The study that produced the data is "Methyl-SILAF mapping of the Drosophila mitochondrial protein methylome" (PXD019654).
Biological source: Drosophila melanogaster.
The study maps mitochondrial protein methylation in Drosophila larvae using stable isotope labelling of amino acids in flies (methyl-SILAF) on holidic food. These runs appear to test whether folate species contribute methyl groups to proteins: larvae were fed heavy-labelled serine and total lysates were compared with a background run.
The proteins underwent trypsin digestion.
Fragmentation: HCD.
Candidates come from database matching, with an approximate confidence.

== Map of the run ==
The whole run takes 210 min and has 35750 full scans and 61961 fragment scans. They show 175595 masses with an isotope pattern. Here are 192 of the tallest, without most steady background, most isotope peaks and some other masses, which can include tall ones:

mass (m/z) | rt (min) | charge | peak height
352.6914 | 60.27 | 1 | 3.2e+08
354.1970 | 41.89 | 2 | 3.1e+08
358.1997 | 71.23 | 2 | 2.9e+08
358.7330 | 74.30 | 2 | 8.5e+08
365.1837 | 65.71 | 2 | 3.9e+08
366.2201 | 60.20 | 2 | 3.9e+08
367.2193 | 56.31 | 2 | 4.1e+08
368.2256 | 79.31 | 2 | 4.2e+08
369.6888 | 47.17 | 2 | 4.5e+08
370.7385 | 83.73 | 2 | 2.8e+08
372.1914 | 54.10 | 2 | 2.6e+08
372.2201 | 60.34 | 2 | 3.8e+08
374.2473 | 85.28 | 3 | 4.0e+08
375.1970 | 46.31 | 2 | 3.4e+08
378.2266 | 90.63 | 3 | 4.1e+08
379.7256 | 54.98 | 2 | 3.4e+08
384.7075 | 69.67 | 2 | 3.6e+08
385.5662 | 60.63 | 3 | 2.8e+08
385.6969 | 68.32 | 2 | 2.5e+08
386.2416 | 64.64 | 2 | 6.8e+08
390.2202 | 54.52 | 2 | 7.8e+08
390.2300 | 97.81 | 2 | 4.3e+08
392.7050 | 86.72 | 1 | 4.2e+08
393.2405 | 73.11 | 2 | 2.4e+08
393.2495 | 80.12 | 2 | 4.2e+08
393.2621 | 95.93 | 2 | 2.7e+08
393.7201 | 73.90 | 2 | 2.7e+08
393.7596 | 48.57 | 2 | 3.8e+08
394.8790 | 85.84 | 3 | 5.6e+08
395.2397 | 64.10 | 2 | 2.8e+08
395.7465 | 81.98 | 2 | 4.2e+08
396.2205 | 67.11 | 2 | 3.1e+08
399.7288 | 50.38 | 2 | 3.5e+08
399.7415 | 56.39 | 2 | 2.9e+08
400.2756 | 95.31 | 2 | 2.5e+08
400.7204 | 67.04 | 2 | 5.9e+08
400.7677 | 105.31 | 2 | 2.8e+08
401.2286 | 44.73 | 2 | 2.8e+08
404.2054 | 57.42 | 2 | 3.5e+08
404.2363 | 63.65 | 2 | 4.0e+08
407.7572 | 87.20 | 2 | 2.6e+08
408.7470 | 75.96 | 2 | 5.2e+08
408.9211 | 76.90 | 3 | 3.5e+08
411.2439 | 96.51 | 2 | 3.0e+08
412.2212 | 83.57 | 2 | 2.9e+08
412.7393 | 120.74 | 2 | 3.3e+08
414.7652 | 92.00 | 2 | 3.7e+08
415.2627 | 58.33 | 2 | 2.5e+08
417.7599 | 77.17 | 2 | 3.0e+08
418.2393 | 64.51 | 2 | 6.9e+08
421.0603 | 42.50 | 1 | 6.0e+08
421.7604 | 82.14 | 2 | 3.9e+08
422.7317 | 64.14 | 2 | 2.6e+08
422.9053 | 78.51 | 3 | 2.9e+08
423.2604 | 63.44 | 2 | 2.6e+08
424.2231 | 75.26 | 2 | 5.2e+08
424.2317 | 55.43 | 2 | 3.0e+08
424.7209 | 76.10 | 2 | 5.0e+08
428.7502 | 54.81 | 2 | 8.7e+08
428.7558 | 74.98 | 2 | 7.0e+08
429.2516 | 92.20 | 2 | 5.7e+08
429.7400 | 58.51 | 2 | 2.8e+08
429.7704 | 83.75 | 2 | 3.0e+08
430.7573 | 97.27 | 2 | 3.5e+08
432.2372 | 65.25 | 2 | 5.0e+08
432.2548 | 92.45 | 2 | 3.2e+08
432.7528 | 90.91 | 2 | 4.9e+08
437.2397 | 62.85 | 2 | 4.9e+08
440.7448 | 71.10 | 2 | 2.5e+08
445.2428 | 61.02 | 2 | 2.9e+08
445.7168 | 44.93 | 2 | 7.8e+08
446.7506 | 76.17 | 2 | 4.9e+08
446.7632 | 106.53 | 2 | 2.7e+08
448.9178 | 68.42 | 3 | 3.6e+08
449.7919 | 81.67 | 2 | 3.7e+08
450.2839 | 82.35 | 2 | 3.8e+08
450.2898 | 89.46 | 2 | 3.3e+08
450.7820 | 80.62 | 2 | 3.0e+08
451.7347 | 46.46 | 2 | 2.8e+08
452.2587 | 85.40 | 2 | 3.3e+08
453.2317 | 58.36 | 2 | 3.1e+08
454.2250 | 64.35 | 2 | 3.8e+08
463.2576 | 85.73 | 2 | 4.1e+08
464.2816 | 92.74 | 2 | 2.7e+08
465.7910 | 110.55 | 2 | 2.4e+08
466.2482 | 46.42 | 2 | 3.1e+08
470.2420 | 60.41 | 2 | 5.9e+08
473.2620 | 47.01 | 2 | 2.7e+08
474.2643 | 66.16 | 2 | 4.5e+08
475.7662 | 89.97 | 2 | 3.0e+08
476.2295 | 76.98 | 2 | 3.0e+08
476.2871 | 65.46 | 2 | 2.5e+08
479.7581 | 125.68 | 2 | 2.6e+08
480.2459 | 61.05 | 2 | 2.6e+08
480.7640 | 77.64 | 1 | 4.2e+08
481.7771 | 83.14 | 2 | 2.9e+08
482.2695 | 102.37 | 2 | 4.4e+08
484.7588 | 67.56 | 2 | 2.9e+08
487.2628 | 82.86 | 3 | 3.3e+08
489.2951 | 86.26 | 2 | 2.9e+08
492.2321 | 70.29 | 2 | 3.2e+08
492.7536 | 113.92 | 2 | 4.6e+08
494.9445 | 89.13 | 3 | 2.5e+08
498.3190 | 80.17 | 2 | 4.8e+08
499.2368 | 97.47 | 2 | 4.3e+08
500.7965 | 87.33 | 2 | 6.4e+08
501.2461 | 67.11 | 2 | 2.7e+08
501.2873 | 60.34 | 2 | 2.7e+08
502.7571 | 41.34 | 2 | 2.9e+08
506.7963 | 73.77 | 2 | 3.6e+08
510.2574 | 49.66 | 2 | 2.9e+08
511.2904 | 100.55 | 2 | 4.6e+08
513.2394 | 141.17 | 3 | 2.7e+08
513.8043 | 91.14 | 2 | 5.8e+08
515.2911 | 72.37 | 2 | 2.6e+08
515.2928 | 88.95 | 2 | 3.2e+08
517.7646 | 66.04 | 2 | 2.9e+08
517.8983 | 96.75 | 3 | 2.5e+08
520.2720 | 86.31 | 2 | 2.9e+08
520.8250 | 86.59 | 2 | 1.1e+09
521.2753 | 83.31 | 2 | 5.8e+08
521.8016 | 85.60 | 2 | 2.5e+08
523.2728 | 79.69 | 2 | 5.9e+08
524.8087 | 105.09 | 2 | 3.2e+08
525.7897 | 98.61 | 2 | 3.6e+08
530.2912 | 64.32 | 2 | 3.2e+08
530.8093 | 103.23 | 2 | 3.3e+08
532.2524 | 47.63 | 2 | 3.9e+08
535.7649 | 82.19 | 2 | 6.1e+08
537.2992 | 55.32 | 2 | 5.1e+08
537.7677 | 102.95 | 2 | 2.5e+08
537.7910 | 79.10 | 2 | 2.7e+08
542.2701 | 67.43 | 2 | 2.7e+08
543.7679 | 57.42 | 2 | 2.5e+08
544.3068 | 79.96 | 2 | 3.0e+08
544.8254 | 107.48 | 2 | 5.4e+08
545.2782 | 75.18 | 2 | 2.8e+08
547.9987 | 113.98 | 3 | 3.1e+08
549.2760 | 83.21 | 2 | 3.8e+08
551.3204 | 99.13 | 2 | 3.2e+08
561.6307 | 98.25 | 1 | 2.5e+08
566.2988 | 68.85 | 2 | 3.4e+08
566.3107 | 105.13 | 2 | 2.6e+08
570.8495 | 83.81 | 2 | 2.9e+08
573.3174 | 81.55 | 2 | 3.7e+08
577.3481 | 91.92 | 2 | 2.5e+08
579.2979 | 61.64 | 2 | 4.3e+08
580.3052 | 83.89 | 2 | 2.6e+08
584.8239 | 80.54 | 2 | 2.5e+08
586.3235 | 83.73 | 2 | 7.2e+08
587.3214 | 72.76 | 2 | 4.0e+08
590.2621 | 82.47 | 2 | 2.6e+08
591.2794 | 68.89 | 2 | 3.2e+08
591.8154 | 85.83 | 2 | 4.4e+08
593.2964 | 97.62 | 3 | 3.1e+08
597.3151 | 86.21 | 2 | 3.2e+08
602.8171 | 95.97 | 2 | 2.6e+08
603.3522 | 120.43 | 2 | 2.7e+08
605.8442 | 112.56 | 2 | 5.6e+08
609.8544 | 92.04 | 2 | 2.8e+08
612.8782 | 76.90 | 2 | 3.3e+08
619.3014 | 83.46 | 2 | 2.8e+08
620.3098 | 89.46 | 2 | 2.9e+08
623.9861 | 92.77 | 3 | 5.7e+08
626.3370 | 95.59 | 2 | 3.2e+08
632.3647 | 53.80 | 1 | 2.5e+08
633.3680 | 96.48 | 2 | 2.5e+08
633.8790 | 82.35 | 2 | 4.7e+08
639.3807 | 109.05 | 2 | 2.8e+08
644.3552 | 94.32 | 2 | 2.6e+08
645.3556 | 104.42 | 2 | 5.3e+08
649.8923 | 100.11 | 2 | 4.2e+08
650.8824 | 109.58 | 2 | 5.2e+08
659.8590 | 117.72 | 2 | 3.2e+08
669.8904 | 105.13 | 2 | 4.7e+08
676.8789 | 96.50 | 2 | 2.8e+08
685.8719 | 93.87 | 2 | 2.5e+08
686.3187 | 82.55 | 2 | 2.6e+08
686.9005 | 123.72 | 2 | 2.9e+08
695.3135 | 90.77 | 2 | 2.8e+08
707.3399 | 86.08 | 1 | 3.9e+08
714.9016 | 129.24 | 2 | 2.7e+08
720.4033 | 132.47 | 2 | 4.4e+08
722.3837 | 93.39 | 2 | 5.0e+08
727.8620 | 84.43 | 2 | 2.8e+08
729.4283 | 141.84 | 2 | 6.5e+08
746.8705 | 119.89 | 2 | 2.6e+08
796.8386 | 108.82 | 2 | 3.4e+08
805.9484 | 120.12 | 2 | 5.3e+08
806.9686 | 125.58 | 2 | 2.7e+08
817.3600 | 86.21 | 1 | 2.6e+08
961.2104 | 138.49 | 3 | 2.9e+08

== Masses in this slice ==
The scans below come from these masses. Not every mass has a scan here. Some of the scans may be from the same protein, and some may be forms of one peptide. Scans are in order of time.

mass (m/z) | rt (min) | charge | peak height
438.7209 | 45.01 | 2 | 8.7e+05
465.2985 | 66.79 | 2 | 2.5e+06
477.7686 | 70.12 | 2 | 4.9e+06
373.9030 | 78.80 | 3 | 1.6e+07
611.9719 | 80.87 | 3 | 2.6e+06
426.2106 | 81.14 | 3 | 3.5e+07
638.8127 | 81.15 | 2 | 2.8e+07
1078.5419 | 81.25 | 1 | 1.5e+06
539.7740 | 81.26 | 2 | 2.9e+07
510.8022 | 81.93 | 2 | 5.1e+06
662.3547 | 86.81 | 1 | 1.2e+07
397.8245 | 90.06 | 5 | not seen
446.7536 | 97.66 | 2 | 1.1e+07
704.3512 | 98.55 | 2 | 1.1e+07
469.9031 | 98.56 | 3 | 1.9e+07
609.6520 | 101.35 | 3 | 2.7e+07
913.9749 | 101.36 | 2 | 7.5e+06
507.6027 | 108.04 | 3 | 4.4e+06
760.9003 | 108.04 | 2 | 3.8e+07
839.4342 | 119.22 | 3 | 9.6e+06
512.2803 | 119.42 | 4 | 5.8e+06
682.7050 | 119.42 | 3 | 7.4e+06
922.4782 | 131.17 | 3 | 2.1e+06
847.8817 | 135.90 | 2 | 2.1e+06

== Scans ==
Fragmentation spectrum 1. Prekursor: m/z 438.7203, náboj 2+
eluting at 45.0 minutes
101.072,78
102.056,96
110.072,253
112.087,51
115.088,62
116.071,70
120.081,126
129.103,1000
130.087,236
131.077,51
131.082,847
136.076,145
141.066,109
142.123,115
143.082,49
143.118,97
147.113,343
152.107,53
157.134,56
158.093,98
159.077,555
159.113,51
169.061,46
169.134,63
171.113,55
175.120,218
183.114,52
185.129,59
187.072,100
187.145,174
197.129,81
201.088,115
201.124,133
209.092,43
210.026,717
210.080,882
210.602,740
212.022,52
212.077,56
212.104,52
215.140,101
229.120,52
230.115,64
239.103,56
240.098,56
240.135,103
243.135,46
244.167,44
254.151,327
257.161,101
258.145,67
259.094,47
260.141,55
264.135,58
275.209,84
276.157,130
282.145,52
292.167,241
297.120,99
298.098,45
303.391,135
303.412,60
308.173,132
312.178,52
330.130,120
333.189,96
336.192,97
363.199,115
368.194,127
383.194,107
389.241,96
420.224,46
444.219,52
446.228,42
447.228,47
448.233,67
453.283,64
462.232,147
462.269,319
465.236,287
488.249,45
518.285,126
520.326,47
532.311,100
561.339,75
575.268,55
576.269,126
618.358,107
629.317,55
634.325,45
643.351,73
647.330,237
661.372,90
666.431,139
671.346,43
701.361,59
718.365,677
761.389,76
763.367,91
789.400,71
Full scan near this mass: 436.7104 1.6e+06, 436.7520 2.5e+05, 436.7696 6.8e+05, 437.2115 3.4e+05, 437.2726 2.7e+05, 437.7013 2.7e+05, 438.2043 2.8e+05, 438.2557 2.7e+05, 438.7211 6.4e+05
Identified fragments:
147.113 → y1+
276.157 → y2+
389.241 → y3+
518.285 → y4+
647.330 → y5+
718.365 → y6+
789.400 → y7+
159.077 → b2+
230.115 → b3+
129.103 → y1-H2O+
130.087 → y1-NH3+
258.145 → y2-H2O+
629.317 → y5-H2O+
141.066 → b2-H2O+
212.104 → b3-H2O+
131.082 → a2+
330.130 → int(AEE)
102.056 → imm(E)
Interpretation: SAAEEIEK
Chance of being right: 0.99
Protein: Hydroxysteroid dehydrogenase-like protein 2 (Hsdl2, Q9VB10)

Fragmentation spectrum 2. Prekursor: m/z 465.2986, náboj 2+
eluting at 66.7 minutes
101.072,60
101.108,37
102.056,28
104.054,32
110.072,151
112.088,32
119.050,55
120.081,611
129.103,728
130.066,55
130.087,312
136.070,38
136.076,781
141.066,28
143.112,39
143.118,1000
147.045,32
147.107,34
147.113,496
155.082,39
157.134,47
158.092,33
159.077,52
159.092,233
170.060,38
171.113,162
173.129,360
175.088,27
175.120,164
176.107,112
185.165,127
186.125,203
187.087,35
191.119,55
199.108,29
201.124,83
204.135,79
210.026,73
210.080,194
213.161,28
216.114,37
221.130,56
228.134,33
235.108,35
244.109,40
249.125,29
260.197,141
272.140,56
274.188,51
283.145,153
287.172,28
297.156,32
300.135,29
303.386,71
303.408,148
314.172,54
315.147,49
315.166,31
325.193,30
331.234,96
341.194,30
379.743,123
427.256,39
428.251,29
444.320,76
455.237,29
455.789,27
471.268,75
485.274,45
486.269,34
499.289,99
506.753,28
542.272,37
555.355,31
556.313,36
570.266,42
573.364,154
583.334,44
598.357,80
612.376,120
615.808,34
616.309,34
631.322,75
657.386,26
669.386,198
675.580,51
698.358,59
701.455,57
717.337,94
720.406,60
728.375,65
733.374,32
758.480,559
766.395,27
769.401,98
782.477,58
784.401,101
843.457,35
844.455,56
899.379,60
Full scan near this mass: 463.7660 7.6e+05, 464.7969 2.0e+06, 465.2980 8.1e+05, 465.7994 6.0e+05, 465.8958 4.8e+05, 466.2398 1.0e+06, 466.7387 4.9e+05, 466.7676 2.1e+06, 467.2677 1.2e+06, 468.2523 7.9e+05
Identified fragments:
147.113 → y1+
260.197 → y2+
331.234 → y3+
444.320 → y4+
573.364 → y5+
701.455 → y6+
758.480 → y7+
379.743 → y7++
171.113 → b2+
228.134 → b3+
485.274 → b5+
598.357 → b6+
669.386 → b7+
782.477 → b8+
129.103 → y1-H2O+
130.087 → y1-NH3+
555.355 → y5-H2O+
143.118 → a2+
455.789 → precursor-H2O++
297.156 → int(GKE-H2O)
314.172 → int(EIA)
315.166 → int(GKE)
427.256 → int(EIAL)
428.251 → int(IGKE)
101.108 → imm(K)
102.056 → imm(E)
Interpretation: GIGKEIALK with an M+1 precursor
Chance of being right: 0.99
Protein: Hydroxysteroid dehydrogenase-like protein 2 (Hsdl2, Q9VB10)

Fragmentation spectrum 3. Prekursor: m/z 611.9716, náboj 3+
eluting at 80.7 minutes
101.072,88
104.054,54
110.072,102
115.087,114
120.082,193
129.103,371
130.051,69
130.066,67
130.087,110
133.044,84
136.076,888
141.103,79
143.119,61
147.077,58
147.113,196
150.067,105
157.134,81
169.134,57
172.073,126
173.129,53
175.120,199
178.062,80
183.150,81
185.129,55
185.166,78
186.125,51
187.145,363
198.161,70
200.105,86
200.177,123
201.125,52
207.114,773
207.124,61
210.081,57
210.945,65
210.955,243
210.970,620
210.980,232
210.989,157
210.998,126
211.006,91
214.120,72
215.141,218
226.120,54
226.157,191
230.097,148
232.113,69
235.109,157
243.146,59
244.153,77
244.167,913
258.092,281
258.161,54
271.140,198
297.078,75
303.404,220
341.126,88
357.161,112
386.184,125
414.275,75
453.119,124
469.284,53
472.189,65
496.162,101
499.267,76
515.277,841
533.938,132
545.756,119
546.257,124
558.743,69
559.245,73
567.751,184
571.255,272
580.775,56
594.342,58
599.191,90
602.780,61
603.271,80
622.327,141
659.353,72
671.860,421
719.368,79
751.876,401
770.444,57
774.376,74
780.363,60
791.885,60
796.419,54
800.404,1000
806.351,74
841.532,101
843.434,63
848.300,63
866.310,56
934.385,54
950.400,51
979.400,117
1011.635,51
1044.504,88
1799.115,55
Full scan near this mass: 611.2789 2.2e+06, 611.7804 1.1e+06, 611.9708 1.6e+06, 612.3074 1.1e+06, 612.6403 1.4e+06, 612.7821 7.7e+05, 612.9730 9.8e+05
Identified fragments:
175.120 → y1+
659.353 → y5+
774.376 → y6+
515.277 → y8++
622.327 → y10++
671.860 → y11++
751.876 → y12++
800.404 → y13++
533.938 → y13+++
235.109 → b2+
791.885 → y13-NH3++
207.114 → a2+
357.161 → int(PC[+57.0215]V)
571.255 → int(PC[+57.0215]VVD)
101.072 → imm(Q)
133.044 → imm(C(cam))
136.076 → imm(Y)
Interpretation: AYPC[+57.0215]VVDVRDEQQVR
Chance of being right: 0.99
Protein: Hydroxysteroid dehydrogenase-like protein 2 (Hsdl2, Q9VB10)

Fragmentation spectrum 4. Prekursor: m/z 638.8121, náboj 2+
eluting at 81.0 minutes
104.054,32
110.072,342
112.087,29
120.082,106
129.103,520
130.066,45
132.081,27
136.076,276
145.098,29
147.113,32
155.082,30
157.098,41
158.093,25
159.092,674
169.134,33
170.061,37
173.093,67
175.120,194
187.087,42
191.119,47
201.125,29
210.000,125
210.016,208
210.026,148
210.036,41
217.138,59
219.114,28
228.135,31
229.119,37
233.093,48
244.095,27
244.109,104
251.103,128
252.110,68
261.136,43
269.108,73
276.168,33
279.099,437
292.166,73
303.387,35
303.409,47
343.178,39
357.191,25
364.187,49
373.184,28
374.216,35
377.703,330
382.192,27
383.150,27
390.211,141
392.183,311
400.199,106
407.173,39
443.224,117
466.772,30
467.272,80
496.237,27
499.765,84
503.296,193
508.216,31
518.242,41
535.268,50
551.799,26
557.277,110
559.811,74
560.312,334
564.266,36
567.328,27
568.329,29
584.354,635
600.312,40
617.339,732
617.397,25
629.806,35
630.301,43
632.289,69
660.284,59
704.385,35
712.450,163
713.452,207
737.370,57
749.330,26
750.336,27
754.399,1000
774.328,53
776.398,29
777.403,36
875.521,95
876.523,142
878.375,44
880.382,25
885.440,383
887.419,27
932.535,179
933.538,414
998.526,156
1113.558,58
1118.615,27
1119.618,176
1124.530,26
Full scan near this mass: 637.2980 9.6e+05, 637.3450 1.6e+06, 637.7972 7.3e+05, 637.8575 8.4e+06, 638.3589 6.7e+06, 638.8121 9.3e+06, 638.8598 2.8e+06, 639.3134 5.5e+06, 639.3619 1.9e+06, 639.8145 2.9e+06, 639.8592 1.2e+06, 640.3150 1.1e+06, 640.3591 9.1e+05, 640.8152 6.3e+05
Identified fragments:
175.120 → y1+
276.168 → y2+
390.211 → y3+
503.296 → y4+
617.339 → y5+
754.399 → y6+
377.703 → y6++
885.440 → y7+
443.224 → y7++
998.526 → y8+
499.765 → y8++
1113.558 → y9+
557.277 → y9++
279.099 → b2+
392.183 → b3+
660.284 → b5+
774.328 → b6+
887.419 → b7+
158.093 → y1-NH3+
373.184 → y3-NH3+
600.312 → y5-NH3+
737.370 → y6-NH3+
251.103 → a2+
364.187 → a3+
632.289 → a5+
629.806 → precursor-H2O++
630.301 → precursor-NH3++
201.125 → int(DL-CO)
228.135 → int(NI)
229.119 → int(DL)
252.110 → int(HN)
269.108 → int(MH)
382.192 → int(LMH)
383.150 → int(MHN)
496.237 → int(LMHN)
104.054 → imm(M)
110.072 → imm(H)
112.087 → imm(R-NH3)
136.076 → imm(Y)
Interpretation: YDLMHNINTR
Chance of being right: 0.99
Protein: Hydroxysteroid dehydrogenase-like protein 2 (Hsdl2, Q9VB10)

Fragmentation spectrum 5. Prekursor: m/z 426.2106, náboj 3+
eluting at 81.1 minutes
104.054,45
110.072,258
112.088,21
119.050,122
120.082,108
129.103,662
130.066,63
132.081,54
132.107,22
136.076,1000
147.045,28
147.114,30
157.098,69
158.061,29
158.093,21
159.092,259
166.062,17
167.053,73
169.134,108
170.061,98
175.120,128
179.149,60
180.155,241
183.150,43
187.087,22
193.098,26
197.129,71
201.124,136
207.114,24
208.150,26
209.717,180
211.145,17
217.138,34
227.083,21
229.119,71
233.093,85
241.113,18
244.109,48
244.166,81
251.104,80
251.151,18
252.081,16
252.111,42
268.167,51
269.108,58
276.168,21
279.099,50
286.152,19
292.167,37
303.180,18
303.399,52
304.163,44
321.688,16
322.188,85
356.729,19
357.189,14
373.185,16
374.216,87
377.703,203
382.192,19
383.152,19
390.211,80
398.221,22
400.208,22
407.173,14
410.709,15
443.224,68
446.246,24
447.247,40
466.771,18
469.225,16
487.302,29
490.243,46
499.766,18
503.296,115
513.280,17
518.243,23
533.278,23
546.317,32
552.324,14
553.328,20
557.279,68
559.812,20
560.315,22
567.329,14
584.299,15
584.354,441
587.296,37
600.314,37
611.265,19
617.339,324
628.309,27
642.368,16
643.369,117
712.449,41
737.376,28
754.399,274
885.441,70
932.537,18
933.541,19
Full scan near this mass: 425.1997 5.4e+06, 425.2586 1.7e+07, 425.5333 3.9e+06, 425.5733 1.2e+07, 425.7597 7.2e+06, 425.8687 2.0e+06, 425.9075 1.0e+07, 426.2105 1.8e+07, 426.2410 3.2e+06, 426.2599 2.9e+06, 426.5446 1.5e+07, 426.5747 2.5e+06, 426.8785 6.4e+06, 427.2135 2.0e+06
The same neutral mass as scan 4, at another charge and at about the same time. The peaks in common include that scan's y4+, y5+, y6+, y6++, y7+, y7++, y8++ and y9++.
Identified fragments:
175.120 → y1+
276.168 → y2+
390.211 → y3+
503.296 → y4+
617.339 → y5+
754.399 → y6+
377.703 → y6++
885.441 → y7+
443.224 → y7++
499.766 → y8++
557.279 → y9++
279.099 → b2+
158.093 → y1-NH3+
373.185 → y3-NH3+
600.314 → y5-NH3+
737.376 → y6-NH3+
251.104 → a2+
382.192 → int(LMH)
383.152 → int(MHN)
104.054 → imm(M)
110.072 → imm(H)
112.088 → imm(R-NH3)
136.076 → imm(Y)
Interpretation: YDLMHNINTR
Chance of being right: 0.99
Protein: Hydroxysteroid dehydrogenase-like protein 2 (Hsdl2, Q9VB10)

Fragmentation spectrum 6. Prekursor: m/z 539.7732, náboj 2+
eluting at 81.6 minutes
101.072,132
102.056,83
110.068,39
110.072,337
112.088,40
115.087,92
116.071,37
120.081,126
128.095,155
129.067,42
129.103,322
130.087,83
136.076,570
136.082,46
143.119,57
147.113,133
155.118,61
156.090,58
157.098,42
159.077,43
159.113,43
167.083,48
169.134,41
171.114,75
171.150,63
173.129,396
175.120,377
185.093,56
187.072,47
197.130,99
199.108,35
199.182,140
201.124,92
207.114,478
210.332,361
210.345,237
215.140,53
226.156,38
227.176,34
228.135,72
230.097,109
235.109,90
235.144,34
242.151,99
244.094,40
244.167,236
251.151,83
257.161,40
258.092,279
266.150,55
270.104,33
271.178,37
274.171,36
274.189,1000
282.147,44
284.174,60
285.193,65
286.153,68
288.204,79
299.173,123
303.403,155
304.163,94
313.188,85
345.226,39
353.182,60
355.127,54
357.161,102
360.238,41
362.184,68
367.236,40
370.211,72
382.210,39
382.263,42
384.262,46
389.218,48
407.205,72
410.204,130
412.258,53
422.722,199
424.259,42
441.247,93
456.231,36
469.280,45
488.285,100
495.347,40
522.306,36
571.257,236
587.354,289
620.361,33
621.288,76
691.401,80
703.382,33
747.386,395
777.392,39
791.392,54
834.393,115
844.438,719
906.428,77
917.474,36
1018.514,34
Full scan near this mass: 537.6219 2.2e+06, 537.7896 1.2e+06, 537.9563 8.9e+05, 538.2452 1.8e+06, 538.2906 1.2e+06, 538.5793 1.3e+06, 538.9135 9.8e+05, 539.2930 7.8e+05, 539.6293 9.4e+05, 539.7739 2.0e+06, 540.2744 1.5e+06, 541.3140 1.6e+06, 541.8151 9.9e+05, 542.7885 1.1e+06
Relative to scan 3, this peptide measures about 755.36 Da lighter. Recurring here: that scan's b2+ and y1+. Shifted by that mass, divided by the ion's charge: that scan's y13++ to 422.722 (y7++ here).
Identified fragments:
175.120 → y1+
274.189 → y2+
389.218 → y3+
488.285 → y4+
587.354 → y5+
747.386 → y6+
844.438 → y7+
422.722 → y7++
235.109 → b2+
257.161 → y2-NH3+
207.114 → a2+
304.163 → a3+
357.161 → int(PC[+57.0215]V)
456.231 → int(PC[+57.0215]VV)
571.257 → int(PC[+57.0215]VVD)
112.088 → imm(R-NH3)
136.076 → imm(Y)
Interpretation: AYPC[+57.0215]VVDVR
Chance of being right: 0.99
Protein: Hydroxysteroid dehydrogenase-like protein 2 (Hsdl2, Q9VB10)

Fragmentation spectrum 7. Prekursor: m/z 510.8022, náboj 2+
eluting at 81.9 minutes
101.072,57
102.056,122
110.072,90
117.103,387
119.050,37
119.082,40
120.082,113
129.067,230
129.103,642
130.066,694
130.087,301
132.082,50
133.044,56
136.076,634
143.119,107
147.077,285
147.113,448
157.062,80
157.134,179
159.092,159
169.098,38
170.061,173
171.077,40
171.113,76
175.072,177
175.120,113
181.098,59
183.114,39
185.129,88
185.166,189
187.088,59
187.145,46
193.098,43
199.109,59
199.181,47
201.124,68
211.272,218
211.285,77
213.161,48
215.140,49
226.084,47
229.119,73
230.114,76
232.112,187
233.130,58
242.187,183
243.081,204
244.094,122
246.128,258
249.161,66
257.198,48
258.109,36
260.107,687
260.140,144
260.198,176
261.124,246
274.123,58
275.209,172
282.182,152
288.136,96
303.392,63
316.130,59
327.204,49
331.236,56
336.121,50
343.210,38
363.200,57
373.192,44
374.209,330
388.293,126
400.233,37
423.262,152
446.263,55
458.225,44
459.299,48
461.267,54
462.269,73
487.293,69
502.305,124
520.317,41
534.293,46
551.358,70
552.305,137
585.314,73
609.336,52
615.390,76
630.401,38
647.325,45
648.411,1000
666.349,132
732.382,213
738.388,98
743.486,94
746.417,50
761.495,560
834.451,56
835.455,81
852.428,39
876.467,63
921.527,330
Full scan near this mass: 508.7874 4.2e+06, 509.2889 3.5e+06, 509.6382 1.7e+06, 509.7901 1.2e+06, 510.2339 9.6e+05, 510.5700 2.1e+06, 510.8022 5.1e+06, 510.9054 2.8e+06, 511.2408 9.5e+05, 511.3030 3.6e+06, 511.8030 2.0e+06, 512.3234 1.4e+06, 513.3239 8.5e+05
Identified fragments:
147.113 → y1+
275.209 → y2+
388.293 → y3+
551.358 → y4+
648.411 → y5+
761.495 → y6+
921.527 → y7+
461.267 → y7++
260.107 → b2+
373.192 → b3+
129.103 → y1-H2O+
130.087 → y1-NH3+
257.198 → y2-H2O+
232.112 → a2+
374.209 → int(LPY)
487.293 → int(LPYL)
502.305 → int(PYLK)
133.044 → imm(C(cam))
136.076 → imm(Y)
Interpretation: VC[+57.0215]LPYLKK
Chance of being right: 0.99
Protein: Hydroxysteroid dehydrogenase-like protein 2 (Hsdl2, Q9VB10)

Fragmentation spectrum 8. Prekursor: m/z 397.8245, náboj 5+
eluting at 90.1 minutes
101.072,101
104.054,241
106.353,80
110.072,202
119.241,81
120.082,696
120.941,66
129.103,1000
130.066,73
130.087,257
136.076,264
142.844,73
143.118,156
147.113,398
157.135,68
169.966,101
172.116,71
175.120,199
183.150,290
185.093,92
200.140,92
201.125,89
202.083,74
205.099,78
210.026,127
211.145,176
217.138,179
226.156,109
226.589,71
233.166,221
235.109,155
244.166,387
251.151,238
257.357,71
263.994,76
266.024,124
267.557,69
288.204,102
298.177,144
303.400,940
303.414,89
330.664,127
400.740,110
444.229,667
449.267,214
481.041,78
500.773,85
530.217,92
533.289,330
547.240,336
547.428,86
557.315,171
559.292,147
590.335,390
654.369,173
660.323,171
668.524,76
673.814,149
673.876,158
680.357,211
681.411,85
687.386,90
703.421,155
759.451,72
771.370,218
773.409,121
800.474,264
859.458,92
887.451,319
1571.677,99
Identified fragments:
147.113 → y1+
244.166 → y2+
590.335 → y5+
703.421 → y6+
800.474 → y7+
400.740 → y7++
449.267 → y8++
202.083 → b2+
547.240 → b5+
660.323 → b6+
330.664 → b6++
773.409 → b7+
887.451 → b8+
444.229 → b8++
500.773 → b9++
129.103 → y1-H2O+
130.087 → y1-NH3+
226.156 → y2-H2O+
654.369 → y12-NH3++
530.217 → b5-NH3+
859.458 → a8+
298.177 → int(ISP)
557.315 → int(PLSMK)
104.054 → imm(M)
110.072 → imm(H)
Interpretation: SNHAHILNISPPLSMKPK with an M+1 precursor
Chance of being right: 0.99
Protein: Hydroxysteroid dehydrogenase-like protein 2 (Hsdl2, Q9VB10)

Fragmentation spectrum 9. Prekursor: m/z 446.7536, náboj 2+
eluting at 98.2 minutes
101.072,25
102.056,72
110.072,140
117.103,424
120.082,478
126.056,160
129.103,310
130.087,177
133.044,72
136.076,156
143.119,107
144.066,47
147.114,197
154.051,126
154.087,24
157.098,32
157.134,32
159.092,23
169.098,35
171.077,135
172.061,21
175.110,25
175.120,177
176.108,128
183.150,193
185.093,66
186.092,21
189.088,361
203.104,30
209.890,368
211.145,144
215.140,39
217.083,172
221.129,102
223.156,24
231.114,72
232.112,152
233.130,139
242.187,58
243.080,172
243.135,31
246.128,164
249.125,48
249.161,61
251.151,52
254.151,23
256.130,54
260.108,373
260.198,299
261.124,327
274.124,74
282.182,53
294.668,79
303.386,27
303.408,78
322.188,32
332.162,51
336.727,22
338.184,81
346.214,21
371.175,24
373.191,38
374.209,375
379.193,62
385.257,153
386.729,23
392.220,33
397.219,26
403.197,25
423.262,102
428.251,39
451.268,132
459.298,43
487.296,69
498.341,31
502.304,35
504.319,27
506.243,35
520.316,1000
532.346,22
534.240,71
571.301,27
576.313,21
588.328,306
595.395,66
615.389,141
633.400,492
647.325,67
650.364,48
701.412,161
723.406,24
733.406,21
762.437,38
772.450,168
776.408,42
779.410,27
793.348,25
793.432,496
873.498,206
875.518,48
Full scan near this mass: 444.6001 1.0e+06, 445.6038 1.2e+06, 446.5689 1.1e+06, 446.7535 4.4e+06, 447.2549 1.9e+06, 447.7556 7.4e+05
Against scan 7, this peptide measures about 128.10 Da lighter. Shared peaks include that scan's b2+, b3+ and y1+. Shifted by that mass: that scan's y3+ to 260.198 (y2+ here), y4+ to 423.262 (y3+ here), y5+ to 520.316 (y4+ here), y6+ to 633.400 (y5+ here), y7+ to 793.432 (y6+ here).
Identified fragments:
147.114 → y1+
260.198 → y2+
423.262 → y3+
520.316 → y4+
633.400 → y5+
793.432 → y6+
397.219 → y6++
260.108 → b2+
373.191 → b3+
129.103 → y1-H2O+
130.087 → y1-NH3+
242.187 → y2-H2O+
502.304 → y4-H2O+
776.408 → y6-NH3+
232.112 → a2+
371.175 → int(C[+57.0215]LP)
374.209 → int(LPY)
487.296 → int(LPYL)
534.240 → int(C[+57.0215]LPY)
133.044 → imm(C(cam))
136.076 → imm(Y)
Interpretation: VC[+57.0215]LPYLK
Chance of being right: 0.99
Protein: Hydroxysteroid dehydrogenase-like protein 2 (Hsdl2, Q9VB10)

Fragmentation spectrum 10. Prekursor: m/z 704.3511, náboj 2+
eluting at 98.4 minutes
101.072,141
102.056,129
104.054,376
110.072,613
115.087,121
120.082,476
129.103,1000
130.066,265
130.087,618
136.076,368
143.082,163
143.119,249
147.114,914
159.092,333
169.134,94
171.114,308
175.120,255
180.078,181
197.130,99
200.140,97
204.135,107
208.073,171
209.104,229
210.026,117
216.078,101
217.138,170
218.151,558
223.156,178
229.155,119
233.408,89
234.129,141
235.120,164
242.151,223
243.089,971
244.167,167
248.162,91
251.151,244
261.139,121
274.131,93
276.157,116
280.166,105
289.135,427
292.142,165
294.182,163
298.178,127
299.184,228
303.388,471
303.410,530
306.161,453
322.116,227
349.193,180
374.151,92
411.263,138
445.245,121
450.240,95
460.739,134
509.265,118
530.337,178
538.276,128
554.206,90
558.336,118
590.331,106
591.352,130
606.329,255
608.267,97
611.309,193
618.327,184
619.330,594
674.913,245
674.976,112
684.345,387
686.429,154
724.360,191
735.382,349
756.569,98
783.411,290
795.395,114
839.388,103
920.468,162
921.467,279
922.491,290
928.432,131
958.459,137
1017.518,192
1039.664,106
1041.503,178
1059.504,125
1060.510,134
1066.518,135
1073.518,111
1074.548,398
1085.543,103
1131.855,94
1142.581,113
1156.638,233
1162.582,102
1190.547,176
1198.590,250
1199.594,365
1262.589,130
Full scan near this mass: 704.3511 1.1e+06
Identified fragments:
147.114 → y1+
218.151 → y2+
349.193 → y3+
450.240 → y4+
684.345 → y6+
783.411 → y7+
920.468 → y8+
460.739 → y8++
1017.518 → y9+
509.265 → y9++
1074.548 → y10+
611.309 → y11++
724.360 → b6+
795.395 → b7+
958.459 → b8+
1059.504 → b9+
1190.547 → b10+
129.103 → y1-H2O+
130.087 → y1-NH3+
200.140 → y2-H2O+
1041.503 → b9-H2O+
306.161 → a2+
292.142 → int(GPH)
104.054 → imm(M)
110.072 → imm(H)
120.082 → imm(F)
136.076 → imm(Y)
159.092 → imm(W)
1060.510 → b9+ isotope
Interpretation: WFGPHVAYTMAK
Chance of being right: 0.99
Protein: Hydroxysteroid dehydrogenase-like protein 2 (Hsdl2, Q9VB10)

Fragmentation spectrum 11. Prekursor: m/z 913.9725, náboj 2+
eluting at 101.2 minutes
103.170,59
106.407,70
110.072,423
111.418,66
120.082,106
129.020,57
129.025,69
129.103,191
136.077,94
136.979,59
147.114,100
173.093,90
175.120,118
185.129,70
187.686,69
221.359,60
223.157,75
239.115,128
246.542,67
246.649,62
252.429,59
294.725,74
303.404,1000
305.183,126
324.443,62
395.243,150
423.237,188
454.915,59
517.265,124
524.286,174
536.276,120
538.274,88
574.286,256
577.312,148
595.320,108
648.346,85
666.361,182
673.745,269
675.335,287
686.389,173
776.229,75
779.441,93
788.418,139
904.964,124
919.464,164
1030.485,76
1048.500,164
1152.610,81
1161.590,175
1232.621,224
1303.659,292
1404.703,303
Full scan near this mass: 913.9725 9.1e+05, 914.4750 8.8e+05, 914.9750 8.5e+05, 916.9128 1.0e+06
Identified fragments:
147.114 → y1+
305.183 → y3+
517.265 → y5+
574.286 → y6+
675.335 → y7+
788.418 → y8+
919.464 → y9+
1048.500 → y10+
1161.590 → y11+
1232.621 → y12+
1303.659 → y13+
1404.703 → y14+
173.093 → b2+
423.237 → b4+
524.286 → b5+
595.320 → b6+
666.361 → b7+
779.441 → b8+
1152.610 → b11+
129.103 → y1-H2O+
1030.485 → y10-H2O+
577.312 → b6-H2O+
648.346 → b7-H2O+
395.243 → a4+
904.964 → precursor-H2O++
185.129 → int(AI)
239.115 → int(HT)
110.072 → imm(H)
Interpretation: TAIHTAAIEMLTGPDSAK
Chance of being right: 0.99
Protein: Hydroxysteroid dehydrogenase-like protein 2 (Hsdl2, Q9VB10)

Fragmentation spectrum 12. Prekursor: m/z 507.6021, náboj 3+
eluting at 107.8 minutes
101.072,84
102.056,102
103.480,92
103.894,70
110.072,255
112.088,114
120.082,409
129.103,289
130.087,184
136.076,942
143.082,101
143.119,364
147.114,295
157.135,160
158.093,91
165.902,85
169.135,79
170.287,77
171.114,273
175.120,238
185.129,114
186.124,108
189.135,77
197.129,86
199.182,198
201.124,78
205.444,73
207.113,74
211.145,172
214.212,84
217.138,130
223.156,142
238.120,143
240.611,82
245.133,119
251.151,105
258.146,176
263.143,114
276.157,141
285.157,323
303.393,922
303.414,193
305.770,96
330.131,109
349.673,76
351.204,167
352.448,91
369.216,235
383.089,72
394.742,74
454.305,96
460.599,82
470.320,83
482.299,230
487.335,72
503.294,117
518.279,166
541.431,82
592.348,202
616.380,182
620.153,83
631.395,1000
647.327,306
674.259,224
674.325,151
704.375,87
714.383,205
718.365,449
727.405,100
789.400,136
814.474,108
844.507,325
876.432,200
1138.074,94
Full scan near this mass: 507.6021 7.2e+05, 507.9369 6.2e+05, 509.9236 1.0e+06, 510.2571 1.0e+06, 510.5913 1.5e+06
Against scan 1, the neutral mass is about 644.36 Da heavier. Shared peaks include that scan's y1+, y2+, y4+, y5+, y6+ and y7+.
Identified fragments:
147.114 → y1+
276.157 → y2+
518.279 → y4+
647.327 → y5+
718.365 → y6+
789.400 → y7+
876.432 → y8+
211.145 → b2+
369.216 → b4+
482.299 → b5+
129.103 → y1-H2O+
130.087 → y1-NH3+
258.146 → y2-H2O+
351.204 → b4-H2O+
714.383 → b7-H2O+
454.305 → a5+
330.131 → int(AEE)
102.056 → imm(E)
136.076 → imm(Y)
Interpretation: LPGTIYSAAEEIEK
Chance of being right: 0.99
Protein: Hydroxysteroid dehydrogenase-like protein 2 (Hsdl2, Q9VB10)

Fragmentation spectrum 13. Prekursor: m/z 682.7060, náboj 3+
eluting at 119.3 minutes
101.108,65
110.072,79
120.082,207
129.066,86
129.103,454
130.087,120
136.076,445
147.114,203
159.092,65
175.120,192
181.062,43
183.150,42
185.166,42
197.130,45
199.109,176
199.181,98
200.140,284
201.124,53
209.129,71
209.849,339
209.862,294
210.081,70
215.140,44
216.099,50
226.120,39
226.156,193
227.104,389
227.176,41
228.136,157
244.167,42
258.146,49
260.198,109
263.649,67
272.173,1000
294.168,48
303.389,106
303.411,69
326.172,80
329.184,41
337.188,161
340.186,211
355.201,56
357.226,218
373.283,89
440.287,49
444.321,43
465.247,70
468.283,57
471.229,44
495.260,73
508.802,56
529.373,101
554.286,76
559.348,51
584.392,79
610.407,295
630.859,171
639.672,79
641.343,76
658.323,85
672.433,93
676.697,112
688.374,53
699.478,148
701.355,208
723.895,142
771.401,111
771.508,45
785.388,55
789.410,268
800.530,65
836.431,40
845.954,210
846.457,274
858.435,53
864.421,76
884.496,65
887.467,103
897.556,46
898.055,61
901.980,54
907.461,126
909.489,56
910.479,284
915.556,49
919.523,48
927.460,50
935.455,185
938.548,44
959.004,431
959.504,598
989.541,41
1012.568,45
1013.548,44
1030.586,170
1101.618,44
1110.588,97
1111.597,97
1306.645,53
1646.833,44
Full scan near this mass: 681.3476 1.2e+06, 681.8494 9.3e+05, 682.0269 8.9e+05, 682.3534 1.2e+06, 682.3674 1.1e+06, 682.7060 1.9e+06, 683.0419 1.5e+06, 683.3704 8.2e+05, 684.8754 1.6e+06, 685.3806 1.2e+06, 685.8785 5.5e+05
Identified fragments:
175.120 → y1+
272.173 → y2+
630.859 → y11++
688.374 → y12++
723.895 → y13++
789.410 → y14++
845.954 → y15++
910.479 → y16++
959.004 → y17++
639.672 → y17+++
226.156 → b2+
355.201 → b3+
468.283 → b4+
785.388 → b7+
927.460 → b9+
887.467 → b16++
641.343 → y5-NH3+
938.548 → y8-NH3+
1101.618 → y9-NH3+
209.129 → b2-NH3+
337.188 → b3-H2O+
101.108 → a1+
440.287 → a4+
676.697 → precursor-NH3+++
340.186 → int(PEI)
471.229 → int(PEIM)
136.076 → imm(Y)
846.457 → y15++ isotope
959.504 → y17++ isotope
Interpretation: KPEIMADAAYAILTREPR with an M+1 precursor
Chance of being right: 0.99
Protein: Hydroxysteroid dehydrogenase-like protein 2 (Hsdl2, Q9VB10)

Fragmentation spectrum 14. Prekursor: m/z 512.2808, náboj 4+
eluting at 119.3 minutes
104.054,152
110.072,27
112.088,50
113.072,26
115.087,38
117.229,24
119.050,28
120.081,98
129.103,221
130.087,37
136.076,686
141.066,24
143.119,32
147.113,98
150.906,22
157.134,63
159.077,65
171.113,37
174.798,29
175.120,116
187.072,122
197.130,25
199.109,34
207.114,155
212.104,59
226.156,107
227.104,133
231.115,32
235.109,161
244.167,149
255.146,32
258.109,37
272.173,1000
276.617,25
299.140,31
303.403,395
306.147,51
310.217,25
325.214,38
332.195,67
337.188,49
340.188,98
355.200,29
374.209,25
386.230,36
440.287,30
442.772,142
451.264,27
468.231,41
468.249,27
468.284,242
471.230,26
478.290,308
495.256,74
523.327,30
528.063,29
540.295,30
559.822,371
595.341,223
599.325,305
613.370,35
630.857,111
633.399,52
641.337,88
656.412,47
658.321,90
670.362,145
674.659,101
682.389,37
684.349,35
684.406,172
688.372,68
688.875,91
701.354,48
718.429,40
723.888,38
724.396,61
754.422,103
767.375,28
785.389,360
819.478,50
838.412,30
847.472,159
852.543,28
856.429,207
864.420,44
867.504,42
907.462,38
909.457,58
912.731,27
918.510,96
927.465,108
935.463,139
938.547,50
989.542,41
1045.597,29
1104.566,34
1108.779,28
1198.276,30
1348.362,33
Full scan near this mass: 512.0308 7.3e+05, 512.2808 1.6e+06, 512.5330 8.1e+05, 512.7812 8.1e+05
Identified fragments:
175.120 → y1+
272.173 → y2+
386.230 → y6++
442.772 → y7++
478.290 → y8++
559.822 → y9++
595.341 → y10++
630.857 → y11++
688.372 → y12++
723.888 → y13++
226.156 → b2+
355.200 → b3+
468.284 → b4+
599.325 → b5+
670.362 → b6+
785.389 → b7+
856.429 → b8+
927.465 → b9+
255.146 → y2-NH3+
540.295 → y4-NH3+
641.337 → y5-NH3+
754.422 → y6-NH3+
867.504 → y7-NH3+
938.547 → y8-NH3+
337.188 → b3-H2O+
767.375 → b7-H2O+
838.412 → b8-H2O+
909.457 → b9-H2O+
440.287 → a4+
159.077 → int(AD-CO)
187.072 → int(AD)
199.109 → int(PE-CO)
207.114 → int(AY-CO)
227.104 → int(PE)
235.109 → int(AY)
258.109 → int(ADA)
306.147 → int(AAY)
340.188 → int(PEI)
471.230 → int(PEIM)
104.054 → imm(M)
112.088 → imm(R-NH3)
136.076 → imm(Y)
688.875 → y12++ isotope
724.396 → y13++ isotope
Interpretation: KPEIMADAAYAILTREPR with an M+1 precursor
Chance of being right: 0.99
Protein: Hydroxysteroid dehydrogenase-like protein 2 (Hsdl2, Q9VB10)

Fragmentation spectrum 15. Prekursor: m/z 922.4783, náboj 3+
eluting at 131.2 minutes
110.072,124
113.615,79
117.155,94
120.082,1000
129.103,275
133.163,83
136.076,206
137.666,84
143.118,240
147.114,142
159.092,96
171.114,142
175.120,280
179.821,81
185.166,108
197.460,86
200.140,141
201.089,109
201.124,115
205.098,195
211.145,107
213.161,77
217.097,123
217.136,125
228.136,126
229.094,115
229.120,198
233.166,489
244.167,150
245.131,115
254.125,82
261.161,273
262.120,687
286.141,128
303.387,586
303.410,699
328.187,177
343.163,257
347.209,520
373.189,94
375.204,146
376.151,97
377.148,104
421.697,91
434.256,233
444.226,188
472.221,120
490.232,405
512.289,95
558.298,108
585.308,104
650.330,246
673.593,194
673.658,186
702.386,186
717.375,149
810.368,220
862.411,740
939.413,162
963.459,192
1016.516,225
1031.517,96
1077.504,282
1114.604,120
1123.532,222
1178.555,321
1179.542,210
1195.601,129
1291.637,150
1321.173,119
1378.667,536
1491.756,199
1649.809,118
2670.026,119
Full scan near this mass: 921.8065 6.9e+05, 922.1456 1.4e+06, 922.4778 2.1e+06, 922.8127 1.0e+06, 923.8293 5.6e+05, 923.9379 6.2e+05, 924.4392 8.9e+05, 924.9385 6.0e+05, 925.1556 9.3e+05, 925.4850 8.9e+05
Identified fragments:
175.120 → y1+
434.256 → y3+
650.330 → y5+
862.411 → y7+
963.459 → y8+
1077.504 → y9+
1178.555 → y10+
1291.637 → y11+
1378.667 → y12+
1491.756 → y13+
1649.809 → y15+
1031.517 → y19++
205.098 → b2+
262.120 → b3+
375.204 → b4+
490.232 → b5+
702.386 → b7+
1114.604 → b11+
472.221 → b5-H2O+
585.308 → b6-H2O+
347.209 → a4+
143.118 → int(GI-CO)
171.114 → int(GI)
185.166 → int(IV-CO)
200.140 → int(IN-CO)
201.124 → int(IS)
213.161 → int(IV)
228.136 → int(IN)
229.094 → int(NN)
229.120 → int(ID)
286.141 → int(GID)
328.187 → int(DIV)
343.163 → int(GGID)
120.082 → imm(F)
Interpretation: FGGIDIVINNASAISLTNTPDTDMKR with an M+2 precursor
Chance of being right: 0.98
Protein: Hydroxysteroid dehydrogenase-like protein 2 (Hsdl2, Q9VB10)

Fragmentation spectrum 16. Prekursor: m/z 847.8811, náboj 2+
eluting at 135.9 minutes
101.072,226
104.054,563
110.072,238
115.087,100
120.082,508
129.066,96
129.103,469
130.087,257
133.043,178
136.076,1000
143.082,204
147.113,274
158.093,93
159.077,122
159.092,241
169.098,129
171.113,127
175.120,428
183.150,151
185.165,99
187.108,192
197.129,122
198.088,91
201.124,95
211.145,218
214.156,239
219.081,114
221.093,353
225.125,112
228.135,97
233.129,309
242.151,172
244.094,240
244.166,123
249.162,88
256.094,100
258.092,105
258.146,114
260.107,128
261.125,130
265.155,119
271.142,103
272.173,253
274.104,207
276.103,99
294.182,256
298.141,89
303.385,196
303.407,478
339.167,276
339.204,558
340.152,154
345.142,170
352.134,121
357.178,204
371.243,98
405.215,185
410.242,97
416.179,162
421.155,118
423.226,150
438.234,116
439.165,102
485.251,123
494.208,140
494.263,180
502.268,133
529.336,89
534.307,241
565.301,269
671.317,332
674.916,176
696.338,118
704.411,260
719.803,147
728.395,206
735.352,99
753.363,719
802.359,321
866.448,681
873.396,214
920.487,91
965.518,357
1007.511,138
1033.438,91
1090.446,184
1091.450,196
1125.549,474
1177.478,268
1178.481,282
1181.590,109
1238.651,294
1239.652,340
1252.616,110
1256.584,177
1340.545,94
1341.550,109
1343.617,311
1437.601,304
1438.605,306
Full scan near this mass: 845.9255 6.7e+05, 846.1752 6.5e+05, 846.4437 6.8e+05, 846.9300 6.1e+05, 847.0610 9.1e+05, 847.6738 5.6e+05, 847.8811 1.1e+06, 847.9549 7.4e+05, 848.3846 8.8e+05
Identified fragments:
147.113 → y1+
294.182 → y2+
423.226 → y3+
494.263 → y4+
565.301 → y5+
696.338 → y6+
753.363 → y7+
866.448 → y8+
965.518 → y9+
1125.549 → y10+
1256.584 → y11+
1343.617 → y12+
221.093 → b2+
352.134 → b3+
439.165 → b4+
129.103 → y1-H2O+
130.087 → y1-NH3+
405.215 → y3-H2O+
735.352 → y7-H2O+
421.155 → b4-H2O+
258.092 → int(GMS-H2O)
260.107 → int(GMA)
276.103 → int(GMS)
104.054 → imm(M)
120.082 → imm(F)
133.043 → imm(C(cam))
136.076 → imm(Y)
Interpretation: YGMSMC[+57.0215]VLGMAAEFK
Chance of being right: 0.99
Protein: Hydroxysteroid dehydrogenase-like protein 2 (Hsdl2, Q9VB10)

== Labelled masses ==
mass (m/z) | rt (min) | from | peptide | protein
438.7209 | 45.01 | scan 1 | SAAEEIEK | Hsdl2
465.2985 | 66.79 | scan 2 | GIGKEIALK with an M+1 precursor | Hsdl2
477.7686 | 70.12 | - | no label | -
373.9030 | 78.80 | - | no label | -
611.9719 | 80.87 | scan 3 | AYPC[+57.0215]VVDVRDEQQVR | Hsdl2
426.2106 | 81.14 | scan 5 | YDLMHNINTR | Hsdl2
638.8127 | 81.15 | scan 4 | YDLMHNINTR | Hsdl2
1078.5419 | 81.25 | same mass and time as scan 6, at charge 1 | AYPC[+57.0215]VVDVR | Hsdl2
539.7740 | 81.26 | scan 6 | AYPC[+57.0215]VVDVR | Hsdl2
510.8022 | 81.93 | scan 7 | VC[+57.0215]LPYLKK | Hsdl2
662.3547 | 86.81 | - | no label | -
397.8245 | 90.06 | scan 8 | SNHAHILNISPPLSMKPK with an M+1 precursor | Hsdl2
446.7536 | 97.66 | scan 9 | VC[+57.0215]LPYLK | Hsdl2
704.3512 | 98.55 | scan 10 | WFGPHVAYTMAK | Hsdl2
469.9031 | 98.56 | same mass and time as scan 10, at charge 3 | WFGPHVAYTMAK | Hsdl2
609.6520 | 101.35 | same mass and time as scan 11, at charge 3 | TAIHTAAIEMLTGPDSAK | Hsdl2
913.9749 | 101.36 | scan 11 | TAIHTAAIEMLTGPDSAK | Hsdl2
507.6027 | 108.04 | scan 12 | LPGTIYSAAEEIEK | Hsdl2
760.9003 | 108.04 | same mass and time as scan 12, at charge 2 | LPGTIYSAAEEIEK | Hsdl2
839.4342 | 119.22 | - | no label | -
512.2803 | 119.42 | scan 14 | KPEIMADAAYAILTREPR with an M+1 precursor | Hsdl2
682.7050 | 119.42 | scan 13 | KPEIMADAAYAILTREPR with an M+1 precursor | Hsdl2
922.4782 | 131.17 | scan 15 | FGGIDIVINNASAISLTNTPDTDMKR with an M+2 precursor | Hsdl2
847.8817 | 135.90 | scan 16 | YGMSMC[+57.0215]VLGMAAEFK | Hsdl2

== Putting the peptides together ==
- Scans 1, 2, 3, 4, 5, 6, 7, 8, 9, 10, 11, 12, 13, 14, 15 and 16: 14 peptides of Hydroxysteroid dehydrogenase-like protein 2 (Hsdl2, Q9VB10). These scans cover residues 20-28, 49-62, 67-81, 91-126, 134-186, 199-216 and 220-237 of its 412 residues.